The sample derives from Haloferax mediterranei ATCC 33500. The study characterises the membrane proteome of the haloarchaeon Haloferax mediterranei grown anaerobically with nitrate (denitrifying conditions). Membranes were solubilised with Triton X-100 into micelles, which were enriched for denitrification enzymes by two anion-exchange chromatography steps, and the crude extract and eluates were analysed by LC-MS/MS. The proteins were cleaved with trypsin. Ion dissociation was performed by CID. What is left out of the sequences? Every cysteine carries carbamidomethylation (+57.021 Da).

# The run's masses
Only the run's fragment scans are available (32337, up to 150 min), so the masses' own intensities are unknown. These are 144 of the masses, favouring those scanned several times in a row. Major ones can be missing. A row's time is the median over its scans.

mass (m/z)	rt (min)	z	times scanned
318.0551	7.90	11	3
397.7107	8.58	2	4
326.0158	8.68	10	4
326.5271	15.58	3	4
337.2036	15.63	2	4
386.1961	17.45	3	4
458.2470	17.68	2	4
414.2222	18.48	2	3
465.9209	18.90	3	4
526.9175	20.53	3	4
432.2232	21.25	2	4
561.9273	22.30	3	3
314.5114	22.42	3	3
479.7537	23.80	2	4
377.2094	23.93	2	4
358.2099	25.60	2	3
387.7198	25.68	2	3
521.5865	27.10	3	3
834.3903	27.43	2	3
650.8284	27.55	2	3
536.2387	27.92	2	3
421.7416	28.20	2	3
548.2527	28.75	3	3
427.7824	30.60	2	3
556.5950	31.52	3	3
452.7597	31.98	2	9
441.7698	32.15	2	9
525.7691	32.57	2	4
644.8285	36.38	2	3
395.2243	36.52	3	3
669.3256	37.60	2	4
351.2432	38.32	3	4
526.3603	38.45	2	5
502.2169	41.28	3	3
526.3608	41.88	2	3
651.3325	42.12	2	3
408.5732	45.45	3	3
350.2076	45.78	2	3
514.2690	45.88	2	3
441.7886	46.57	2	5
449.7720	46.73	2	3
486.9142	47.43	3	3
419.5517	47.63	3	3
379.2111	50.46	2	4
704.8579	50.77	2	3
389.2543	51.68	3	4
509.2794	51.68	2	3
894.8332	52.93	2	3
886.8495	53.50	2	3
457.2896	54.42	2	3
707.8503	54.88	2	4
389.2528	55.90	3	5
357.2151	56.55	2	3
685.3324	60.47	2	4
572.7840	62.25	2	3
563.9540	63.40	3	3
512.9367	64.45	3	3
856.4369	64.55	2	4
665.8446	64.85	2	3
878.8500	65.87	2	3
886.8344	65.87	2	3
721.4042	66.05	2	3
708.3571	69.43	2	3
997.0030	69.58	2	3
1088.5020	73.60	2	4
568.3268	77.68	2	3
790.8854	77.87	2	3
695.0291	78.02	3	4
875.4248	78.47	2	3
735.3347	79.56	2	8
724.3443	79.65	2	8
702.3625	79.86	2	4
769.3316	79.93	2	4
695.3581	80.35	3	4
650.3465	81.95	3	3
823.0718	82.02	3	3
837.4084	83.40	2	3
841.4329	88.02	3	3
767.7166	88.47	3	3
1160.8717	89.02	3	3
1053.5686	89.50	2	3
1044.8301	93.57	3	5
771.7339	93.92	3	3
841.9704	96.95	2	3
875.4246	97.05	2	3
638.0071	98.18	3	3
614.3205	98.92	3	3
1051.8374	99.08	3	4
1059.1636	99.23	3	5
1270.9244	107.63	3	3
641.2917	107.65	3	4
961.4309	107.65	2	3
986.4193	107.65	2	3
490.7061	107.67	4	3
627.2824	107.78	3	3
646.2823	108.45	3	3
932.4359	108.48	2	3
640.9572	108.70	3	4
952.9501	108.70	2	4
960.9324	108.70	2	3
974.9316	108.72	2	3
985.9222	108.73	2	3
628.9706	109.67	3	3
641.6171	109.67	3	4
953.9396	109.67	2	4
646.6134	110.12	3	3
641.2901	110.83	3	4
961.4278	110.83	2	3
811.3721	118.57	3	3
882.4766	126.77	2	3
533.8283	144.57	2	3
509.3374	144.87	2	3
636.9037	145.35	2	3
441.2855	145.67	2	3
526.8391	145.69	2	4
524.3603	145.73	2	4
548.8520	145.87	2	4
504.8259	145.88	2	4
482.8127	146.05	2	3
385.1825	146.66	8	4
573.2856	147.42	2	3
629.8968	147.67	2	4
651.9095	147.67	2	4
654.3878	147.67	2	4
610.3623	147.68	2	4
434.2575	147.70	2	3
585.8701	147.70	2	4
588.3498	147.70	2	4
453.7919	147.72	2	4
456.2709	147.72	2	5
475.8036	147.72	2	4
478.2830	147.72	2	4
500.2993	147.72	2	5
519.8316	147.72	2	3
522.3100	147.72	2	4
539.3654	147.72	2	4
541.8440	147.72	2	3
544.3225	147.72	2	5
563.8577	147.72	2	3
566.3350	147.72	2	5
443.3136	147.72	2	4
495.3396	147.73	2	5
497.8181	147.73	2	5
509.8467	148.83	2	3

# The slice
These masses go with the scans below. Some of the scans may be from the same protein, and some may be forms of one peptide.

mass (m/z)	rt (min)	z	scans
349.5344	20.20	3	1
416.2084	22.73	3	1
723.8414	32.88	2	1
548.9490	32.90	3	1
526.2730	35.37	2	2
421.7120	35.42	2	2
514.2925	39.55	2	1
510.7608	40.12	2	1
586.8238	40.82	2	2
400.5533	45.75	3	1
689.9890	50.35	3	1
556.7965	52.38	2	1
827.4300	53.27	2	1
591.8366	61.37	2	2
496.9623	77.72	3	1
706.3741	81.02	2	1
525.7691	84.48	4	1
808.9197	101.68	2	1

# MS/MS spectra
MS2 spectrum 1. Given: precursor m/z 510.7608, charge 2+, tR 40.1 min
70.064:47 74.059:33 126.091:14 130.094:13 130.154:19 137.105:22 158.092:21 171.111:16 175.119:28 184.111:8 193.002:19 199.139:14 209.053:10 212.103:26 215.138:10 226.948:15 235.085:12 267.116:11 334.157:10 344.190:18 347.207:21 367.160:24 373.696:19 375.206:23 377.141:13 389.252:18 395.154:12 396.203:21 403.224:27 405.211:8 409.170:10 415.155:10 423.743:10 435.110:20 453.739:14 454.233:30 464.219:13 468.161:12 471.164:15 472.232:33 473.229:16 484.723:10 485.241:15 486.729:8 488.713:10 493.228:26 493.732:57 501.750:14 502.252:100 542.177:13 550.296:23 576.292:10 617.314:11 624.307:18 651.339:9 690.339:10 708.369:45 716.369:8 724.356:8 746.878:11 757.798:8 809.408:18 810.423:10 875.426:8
Candidate sequences:
1. NPTGTFLDR | very strong
Source protein: Pyridoxal-phosphate dependent enzyme (thrC, I3R2Q0)
Ion assignments: imm P 70.064, imm T 74.059, y1-NH3 158.092, y1 175.119, a2 184.111, b2 212.103, y7-H2O(2+) 396.203, y3 403.224, y7(2+) 405.211, y8(2+) 453.739, p-H2O(2+) 501.750, p-NH3(2+) 502.252, y4 550.296, y5 651.339, y6 708.369, y7 809.408

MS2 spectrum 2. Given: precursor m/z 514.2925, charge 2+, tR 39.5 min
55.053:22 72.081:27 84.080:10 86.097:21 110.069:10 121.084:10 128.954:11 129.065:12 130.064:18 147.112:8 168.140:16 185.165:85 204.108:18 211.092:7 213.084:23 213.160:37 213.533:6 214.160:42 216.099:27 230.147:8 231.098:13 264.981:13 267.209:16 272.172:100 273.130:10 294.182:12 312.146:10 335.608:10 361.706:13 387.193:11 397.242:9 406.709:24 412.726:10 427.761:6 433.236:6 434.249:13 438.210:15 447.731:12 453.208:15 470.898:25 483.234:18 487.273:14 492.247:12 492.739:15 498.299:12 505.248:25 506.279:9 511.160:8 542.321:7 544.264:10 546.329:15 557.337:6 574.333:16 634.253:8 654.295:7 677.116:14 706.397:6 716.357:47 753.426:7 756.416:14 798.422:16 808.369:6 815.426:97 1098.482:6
Candidate sequences:
1. VIVTEVDPR | very strong
Source protein: Adenosylhomocysteinase (sam1, I3R100)
Ion assignments: imm V 72.081, imm L/I 86.097, a2 185.165, b2 213.160, y2 272.172, b5 542.321, y6 716.357, b7 756.416, y7 815.426

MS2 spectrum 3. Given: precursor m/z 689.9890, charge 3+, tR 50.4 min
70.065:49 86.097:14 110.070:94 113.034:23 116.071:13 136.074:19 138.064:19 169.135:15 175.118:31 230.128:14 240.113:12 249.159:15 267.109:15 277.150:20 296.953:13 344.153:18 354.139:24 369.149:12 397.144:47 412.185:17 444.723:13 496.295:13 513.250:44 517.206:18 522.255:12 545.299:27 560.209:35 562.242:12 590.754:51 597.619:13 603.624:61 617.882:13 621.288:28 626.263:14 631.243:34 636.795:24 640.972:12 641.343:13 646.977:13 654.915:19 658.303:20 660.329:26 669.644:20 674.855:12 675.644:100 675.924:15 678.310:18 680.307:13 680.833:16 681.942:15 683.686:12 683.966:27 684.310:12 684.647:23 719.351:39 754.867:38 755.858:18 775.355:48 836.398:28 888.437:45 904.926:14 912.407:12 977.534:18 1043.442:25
Candidate sequences:
1. (+43.01)-SEHYAPVSEHLDDVEAAR | moderate
Source protein: Adenosylhomocysteinase (sam1, I3R100), if the peptide is right
Ion assignments: imm P 70.065, imm L/I 86.097, imm H 110.070, imm Y 136.074, y1 175.118, int. EH 267.109, int. SEH 354.139, a3 369.149, b3 397.144, y8(2+) 444.723, y9(2+) 513.250, y5 545.299, b4 560.209, b10(2+) 590.754, y16(3+) 603.624, y11(2+) 621.288, b5 631.243, y6 660.329, p-NH3(3+) 684.310, p-NH3(3+)+i 684.647, y13(2+) 719.351, y14(2+) 754.867, y7 775.355, y15(2+) 836.398, y8 888.437, y16(2+) 904.926, b9 1043.442

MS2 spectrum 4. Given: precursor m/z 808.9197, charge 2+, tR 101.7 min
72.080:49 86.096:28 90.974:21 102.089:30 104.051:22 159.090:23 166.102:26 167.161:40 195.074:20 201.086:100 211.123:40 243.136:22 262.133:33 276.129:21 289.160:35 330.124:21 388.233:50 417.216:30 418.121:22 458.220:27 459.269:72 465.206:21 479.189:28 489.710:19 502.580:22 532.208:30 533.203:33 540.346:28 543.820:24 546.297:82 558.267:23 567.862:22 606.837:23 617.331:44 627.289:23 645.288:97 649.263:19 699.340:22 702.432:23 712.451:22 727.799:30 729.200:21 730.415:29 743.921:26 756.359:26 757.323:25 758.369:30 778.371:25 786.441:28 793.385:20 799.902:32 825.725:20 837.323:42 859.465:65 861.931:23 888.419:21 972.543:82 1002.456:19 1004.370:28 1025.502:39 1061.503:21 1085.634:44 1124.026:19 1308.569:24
Candidate sequences:
1. EAMAELLELASAVNR | very strong
Source protein: Cysteine--tRNA ligase (cysS, I3R3P0)
Ion assignments: imm V 72.080, imm L/I 86.096, imm M 104.051, b2 201.086, y2 289.160, y3 388.233, y4 459.269, b5 532.208, y5 546.297, y6 617.331, b6-H2O 627.289, b6 645.288, y7 730.415, b7 758.369, p-H2O(2+) 799.902, y8 859.465, y9 972.543, y10 1085.634

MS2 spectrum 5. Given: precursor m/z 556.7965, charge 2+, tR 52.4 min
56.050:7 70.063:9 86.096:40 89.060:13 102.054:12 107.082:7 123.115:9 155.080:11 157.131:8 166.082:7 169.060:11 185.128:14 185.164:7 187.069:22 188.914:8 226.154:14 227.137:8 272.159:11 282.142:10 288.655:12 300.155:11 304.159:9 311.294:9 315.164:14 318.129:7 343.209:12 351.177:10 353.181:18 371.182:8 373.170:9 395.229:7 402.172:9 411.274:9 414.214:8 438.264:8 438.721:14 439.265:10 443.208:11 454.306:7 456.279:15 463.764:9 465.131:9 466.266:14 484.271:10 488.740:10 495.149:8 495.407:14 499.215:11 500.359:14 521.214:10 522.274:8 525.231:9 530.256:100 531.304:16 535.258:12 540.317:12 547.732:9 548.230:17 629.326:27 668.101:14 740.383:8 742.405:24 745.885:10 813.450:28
Candidate sequences:
1. EGIALVPEER | strong
Source protein: ABC transporter ATP-binding protein (livF-9, I3RB81)
Ion assignments: imm P 70.063, imm L/I 86.096, a1 102.054, int. IA-CO 157.131, b2-H2O 169.060, int. IA 185.128, b2 187.069, a3 272.159, b3-H2O 282.142, b3 300.155, y2 304.159, y5(2+) 315.164, b4-H2O 353.181, a5 456.279, y8(2+) 463.764, b5-H2O 466.266, b5 484.271, y4 530.256, y5 629.326, y6 742.405, y7 813.450

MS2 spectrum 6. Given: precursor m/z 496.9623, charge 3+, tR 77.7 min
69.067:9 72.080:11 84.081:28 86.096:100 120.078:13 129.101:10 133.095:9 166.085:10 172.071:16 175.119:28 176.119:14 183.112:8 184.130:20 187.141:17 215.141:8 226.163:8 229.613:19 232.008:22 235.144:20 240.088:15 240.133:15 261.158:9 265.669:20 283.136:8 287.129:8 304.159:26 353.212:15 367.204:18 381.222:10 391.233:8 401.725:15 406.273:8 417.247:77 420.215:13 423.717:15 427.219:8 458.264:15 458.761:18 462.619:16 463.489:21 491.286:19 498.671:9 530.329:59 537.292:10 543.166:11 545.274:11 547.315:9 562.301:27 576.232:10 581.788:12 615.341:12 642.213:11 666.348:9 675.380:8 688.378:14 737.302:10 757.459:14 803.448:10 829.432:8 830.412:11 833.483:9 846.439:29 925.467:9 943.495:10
Candidate sequences: no confident match

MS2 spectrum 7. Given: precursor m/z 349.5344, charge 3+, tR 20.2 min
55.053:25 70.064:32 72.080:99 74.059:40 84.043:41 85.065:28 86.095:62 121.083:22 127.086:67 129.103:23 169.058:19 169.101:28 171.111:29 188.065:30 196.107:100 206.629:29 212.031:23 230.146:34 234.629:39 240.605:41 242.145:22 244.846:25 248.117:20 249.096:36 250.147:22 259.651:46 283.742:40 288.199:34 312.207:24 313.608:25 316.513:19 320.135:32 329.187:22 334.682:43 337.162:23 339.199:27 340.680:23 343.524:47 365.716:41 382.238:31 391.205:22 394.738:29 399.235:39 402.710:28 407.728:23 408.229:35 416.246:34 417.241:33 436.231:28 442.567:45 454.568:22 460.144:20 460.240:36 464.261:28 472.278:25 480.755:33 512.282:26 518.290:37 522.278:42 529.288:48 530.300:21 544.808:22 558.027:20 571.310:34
Candidate sequences: unknown

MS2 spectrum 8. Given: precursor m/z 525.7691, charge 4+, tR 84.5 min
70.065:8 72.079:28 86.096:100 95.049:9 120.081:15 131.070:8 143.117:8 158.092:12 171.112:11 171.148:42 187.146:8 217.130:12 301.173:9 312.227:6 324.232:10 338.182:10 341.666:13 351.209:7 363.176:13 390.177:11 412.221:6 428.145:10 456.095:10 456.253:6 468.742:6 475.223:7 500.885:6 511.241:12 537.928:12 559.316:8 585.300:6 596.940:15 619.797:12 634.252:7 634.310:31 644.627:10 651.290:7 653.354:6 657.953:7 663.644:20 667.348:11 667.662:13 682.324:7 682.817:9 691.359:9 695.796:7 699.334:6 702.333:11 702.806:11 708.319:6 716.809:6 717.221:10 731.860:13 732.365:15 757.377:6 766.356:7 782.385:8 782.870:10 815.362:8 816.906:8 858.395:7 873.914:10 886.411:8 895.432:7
Candidate sequences: no peptide assigned

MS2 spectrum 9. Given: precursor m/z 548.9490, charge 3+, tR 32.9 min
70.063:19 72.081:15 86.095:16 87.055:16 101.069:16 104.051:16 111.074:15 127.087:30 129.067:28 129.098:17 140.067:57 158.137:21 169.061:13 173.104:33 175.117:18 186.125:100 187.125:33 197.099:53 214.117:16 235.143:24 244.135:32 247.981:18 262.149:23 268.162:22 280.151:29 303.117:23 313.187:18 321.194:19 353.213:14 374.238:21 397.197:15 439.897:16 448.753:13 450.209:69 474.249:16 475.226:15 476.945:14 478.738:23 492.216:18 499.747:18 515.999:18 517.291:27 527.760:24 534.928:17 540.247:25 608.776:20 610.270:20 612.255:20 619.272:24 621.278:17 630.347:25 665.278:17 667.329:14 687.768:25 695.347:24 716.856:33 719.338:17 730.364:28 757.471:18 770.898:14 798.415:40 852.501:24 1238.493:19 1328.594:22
Candidate sequences: no confident match

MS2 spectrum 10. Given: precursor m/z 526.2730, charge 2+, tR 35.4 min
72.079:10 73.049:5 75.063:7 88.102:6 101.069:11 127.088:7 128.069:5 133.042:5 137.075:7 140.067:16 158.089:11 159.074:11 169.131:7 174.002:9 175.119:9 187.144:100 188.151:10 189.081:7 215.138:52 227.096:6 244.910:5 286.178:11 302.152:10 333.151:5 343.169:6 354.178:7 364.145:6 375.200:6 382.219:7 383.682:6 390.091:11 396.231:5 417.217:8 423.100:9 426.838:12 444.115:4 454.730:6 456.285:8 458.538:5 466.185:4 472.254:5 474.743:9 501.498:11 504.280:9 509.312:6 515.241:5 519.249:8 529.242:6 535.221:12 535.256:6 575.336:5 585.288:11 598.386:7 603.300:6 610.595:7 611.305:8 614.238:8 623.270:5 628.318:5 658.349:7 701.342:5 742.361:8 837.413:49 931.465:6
Candidate sequences:
1. TIAYEVAER | very strong
Source protein: Pyridoxal-phosphate dependent enzyme (thrC, I3R2Q0)
Ion assignments: imm V 72.079, y1 175.119, a2 187.144, b2 215.138, b3 286.178, y3 375.200, y5-H2O 585.288, y5 603.300, y7 837.413

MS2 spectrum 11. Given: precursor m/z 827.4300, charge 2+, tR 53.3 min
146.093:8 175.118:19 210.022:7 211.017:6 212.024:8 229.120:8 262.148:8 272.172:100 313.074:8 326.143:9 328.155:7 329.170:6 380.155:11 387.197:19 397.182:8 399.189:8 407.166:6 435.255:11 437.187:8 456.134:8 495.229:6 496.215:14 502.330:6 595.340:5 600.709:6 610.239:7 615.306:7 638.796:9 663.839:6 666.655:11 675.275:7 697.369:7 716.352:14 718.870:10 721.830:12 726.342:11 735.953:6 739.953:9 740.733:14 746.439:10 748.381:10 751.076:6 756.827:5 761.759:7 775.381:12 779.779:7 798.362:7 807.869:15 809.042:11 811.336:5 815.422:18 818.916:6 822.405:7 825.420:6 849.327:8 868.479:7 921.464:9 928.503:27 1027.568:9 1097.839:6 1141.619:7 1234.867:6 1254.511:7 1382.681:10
Compared with scan 2, the neutral mass is about 626.27 Da heavier. The peaks in common include that scan's y2, y6 and y7. Shifted by that mass: scan 2's b7 to 1382.681 (b14 here).
Candidate sequences:
1. AAGQNANVIVTEVDPR | very strong
Source protein: Adenosylhomocysteinase (sam1, I3R100)
Ion assignments: y1 175.118, y2 272.172, b4 328.155, y3 387.197, b6-H2O 495.229, b6-NH3 496.215, y5 615.306, y12(2+) 663.839, y6 716.352, y13-H2O(2+) 718.870, b8 726.342, y7 815.422, p-NH3(2+) 818.916, b9-NH3 822.405, b10-NH3 921.464, y8 928.503, y9 1027.568, y10 1141.619, b14 1382.681

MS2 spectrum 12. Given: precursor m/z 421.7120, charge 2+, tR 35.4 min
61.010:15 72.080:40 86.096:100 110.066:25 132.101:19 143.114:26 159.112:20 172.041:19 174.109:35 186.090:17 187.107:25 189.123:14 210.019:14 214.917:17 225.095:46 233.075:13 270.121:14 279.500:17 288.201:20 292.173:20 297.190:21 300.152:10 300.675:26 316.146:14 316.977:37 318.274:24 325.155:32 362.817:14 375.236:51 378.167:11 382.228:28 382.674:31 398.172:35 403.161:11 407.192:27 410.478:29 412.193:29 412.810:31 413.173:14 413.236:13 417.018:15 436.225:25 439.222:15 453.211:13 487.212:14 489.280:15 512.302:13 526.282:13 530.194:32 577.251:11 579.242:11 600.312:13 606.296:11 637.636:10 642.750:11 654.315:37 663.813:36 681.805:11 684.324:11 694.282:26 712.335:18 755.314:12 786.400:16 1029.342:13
Candidate sequences: unidentified

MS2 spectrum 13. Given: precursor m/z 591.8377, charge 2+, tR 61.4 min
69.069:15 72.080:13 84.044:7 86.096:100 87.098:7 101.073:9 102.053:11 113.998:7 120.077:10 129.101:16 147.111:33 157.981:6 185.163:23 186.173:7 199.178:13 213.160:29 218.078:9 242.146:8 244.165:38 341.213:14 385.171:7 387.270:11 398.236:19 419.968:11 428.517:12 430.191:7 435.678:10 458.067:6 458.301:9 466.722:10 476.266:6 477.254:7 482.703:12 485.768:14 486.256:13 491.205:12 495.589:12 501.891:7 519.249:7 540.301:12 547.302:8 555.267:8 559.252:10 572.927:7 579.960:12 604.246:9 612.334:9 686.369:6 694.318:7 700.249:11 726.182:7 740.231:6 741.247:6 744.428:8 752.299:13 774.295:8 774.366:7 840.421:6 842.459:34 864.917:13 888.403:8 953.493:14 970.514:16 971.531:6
Candidate sequences:
1. VLQGVDLDVPK | very strong
Source protein: ABC transporter ATP-binding protein (livF-9, I3RB81)
Ion assignments: imm V 72.080, imm Q-NH3 84.044, imm L/I 86.096, imm L/I+i 87.098, y1-H2O 129.101, y1 147.111, a2 185.163, b2 213.160, y2 244.165, b3 341.213, b4 398.236, y9-NH3(2+) 477.254, y9(2+) 485.768, b6 612.334, y6 686.369, y8 842.459, y9-NH3 953.493, y9 970.514

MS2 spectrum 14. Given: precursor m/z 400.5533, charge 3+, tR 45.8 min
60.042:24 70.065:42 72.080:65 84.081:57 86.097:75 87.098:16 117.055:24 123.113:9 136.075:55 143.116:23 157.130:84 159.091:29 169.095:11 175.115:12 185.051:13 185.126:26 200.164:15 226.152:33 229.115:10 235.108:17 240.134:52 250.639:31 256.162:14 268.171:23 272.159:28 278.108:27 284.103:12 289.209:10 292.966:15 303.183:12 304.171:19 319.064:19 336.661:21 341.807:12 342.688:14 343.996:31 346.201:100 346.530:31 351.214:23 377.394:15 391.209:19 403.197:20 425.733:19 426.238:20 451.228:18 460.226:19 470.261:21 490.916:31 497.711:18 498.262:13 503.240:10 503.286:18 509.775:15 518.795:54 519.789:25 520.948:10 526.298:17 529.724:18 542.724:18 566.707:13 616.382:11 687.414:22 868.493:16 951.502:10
Candidate sequences:
1. YPAALSALHEK | very strong
Source protein: Pyridoxal-phosphate dependent enzyme (thrC, I3R2Q0)
Ion assignments: imm P 70.065, imm K-NH3 84.081, imm L/I 86.097, imm Y 136.075, int. PAA 240.134, int. ALS 272.159, a3 304.171, y6(2+) 342.688, y10(3+) 346.201, b4 403.197, y8-NH3(2+) 426.238, int. ALHE 451.228, y9(2+) 470.261, b5-H2O 498.262, y10(2+) 518.795, y4 526.298, y8 868.493

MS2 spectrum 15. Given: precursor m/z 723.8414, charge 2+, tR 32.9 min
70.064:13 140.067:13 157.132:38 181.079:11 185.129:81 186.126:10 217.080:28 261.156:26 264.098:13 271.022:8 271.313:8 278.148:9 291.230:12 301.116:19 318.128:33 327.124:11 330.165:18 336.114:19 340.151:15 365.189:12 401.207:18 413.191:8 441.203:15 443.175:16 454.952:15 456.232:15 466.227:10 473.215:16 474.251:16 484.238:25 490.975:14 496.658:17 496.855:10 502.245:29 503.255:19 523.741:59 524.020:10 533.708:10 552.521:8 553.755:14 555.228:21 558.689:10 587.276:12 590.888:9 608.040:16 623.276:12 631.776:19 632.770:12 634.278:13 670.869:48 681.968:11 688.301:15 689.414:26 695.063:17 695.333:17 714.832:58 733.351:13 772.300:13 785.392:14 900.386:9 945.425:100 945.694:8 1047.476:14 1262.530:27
Candidate sequences:
1. ALSETPDVAESGDR | strong
Source protein: Translation initiation factor 2 subunit beta (eif2B1, I3R5G5)
Ion assignments: imm P 70.064, a2 157.132, b2 185.129, int. SE 217.080, int. SET 318.128, int. LSE 330.165, b4 401.207, int. ETPD 443.175, y9(2+) 473.215, a5 474.251, b5-H2O 484.238, b5 502.245, y10(2+) 523.741, y12-NH3(2+) 623.276, y12(2+) 631.776, y6 634.278, p-H2O(2+) 714.832, y7 733.351, y9 945.425, y12 1262.530

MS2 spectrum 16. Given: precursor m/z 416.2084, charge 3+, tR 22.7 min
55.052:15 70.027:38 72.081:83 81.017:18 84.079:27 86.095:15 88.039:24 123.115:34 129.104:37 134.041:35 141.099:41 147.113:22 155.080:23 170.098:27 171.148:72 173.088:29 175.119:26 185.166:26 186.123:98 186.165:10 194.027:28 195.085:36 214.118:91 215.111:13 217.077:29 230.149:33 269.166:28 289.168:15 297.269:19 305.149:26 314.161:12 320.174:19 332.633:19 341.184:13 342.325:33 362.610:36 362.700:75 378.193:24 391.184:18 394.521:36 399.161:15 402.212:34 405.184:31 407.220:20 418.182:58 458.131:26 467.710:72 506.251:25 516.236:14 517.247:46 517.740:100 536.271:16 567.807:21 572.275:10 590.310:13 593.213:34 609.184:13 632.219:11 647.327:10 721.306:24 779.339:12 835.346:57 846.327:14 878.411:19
Candidate sequences:
1. NVVVGGYGHCGK | strong
Source protein: Adenosylhomocysteinase (sam1, I3R100)
Ion assignments: imm V 72.081, imm K-NH3 84.079, y1 147.113, a2 186.123, b2 214.118, y8(2+) 418.182, y9(2+) 467.710, y10(2+) 517.247, y6 721.306, y8 835.346

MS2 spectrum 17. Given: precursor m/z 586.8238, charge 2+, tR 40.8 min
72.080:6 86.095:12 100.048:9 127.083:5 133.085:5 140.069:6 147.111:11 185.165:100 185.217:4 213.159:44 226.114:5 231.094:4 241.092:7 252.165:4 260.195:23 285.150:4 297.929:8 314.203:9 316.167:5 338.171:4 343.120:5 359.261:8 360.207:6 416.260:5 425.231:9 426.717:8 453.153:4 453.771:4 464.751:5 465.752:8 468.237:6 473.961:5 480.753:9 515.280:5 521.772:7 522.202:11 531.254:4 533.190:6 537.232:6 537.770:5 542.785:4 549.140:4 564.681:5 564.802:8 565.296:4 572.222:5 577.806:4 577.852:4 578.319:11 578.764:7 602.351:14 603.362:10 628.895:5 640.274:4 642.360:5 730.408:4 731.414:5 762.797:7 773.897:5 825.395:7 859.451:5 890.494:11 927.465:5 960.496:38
Candidate sequences:
1. IVTEQGADVLK | strong
Source protein: Translation initiation factor 2 subunit beta (eif2B1, I3R5G5)
Ion assignments: imm V 72.080, imm L/I 86.095, y1 147.111, a2 185.165, b2 213.159, y2 260.195, b3 314.203, y3 359.261, y9(2+) 480.753, y10-NH3(2+) 521.772, p-NH3(2+) 578.319, y6 602.351, y7 730.408, y8 859.451, y9 960.496

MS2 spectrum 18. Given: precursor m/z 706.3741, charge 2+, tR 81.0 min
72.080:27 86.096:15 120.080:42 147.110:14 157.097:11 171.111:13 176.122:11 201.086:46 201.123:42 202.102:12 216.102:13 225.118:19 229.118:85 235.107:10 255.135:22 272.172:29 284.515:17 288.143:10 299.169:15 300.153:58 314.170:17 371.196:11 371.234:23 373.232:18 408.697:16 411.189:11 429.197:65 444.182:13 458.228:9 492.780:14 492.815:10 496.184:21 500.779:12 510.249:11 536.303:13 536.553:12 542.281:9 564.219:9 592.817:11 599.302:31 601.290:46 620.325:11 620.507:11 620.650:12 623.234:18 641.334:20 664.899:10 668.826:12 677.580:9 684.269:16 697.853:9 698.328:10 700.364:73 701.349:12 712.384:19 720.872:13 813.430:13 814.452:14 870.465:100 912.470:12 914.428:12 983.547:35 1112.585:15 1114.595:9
Candidate sequences:
1. DLAELGLVDDVPR | very strong
Source protein: Pyridoxal-phosphate dependent enzyme (thrC, I3R2Q0)
Ion assignments: imm V 72.080, imm L/I 86.096, int. LG 171.111, int. AE 201.086, a2 201.123, b2 229.118, y2 272.172, b3 300.153, int. LAE 314.170, y3 371.234, b4-H2O 411.189, b4 429.197, b5 542.281, b6 599.302, y5 601.290, p-NH3(2+) 697.853, y6 700.364, b7 712.384, y8 870.465, y9 983.547, y10 1112.585

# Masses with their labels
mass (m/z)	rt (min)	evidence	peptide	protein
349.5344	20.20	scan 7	unknown	-
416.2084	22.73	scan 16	NVVVGGYGHCGK	sam1
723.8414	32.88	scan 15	ALSETPDVAESGDR	eif2B1
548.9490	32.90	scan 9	unknown	-
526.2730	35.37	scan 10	TIAYEVAER	thrC
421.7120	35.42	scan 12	unknown	-
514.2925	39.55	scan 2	VIVTEVDPR	sam1
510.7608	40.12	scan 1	NPTGTFLDR	thrC
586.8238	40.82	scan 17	IVTEQGADVLK	eif2B1
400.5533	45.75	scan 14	YPAALSALHEK	thrC
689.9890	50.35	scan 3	(+43.01)-SEHYAPVSEHLDDVEAAR (uncertain)	sam1, if the peptide is right
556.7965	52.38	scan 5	EGIALVPEER	livF-9
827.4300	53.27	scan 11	AAGQNANVIVTEVDPR	sam1
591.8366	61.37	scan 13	VLQGVDLDVPK	livF-9
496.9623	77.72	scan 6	unknown	-
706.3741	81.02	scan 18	DLAELGLVDDVPR	thrC
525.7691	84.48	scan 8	unknown	-
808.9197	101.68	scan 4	EAMAELLELASAVNR	cysS

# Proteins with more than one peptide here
- Scans 1, 10, 14 and 18: 4 peptides of Pyridoxal-phosphate dependent enzyme (thrC, I3R2Q0). These scans cover residues 102-110, 180-190, 212-220 and 248-260 of its 389 residues.
- Scans 2, 11 and 16: 3 peptides of Adenosylhomocysteinase (sam1, I3R100). These scans cover residues 217-228 and 234-249 of its 428 residues. Scan 3 may belong here too.
- Scans 5 and 13: 2 peptides of ABC transporter ATP-binding protein (livF-9, I3RB81). These scans cover residues 21-31 and 81-90 of its 242 residues.
- Scans 15 and 17: 2 peptides of Translation initiation factor 2 subunit beta (eif2B1, I3R5G5). These scans cover residues 10-23 and 112-122 of its 135 residues.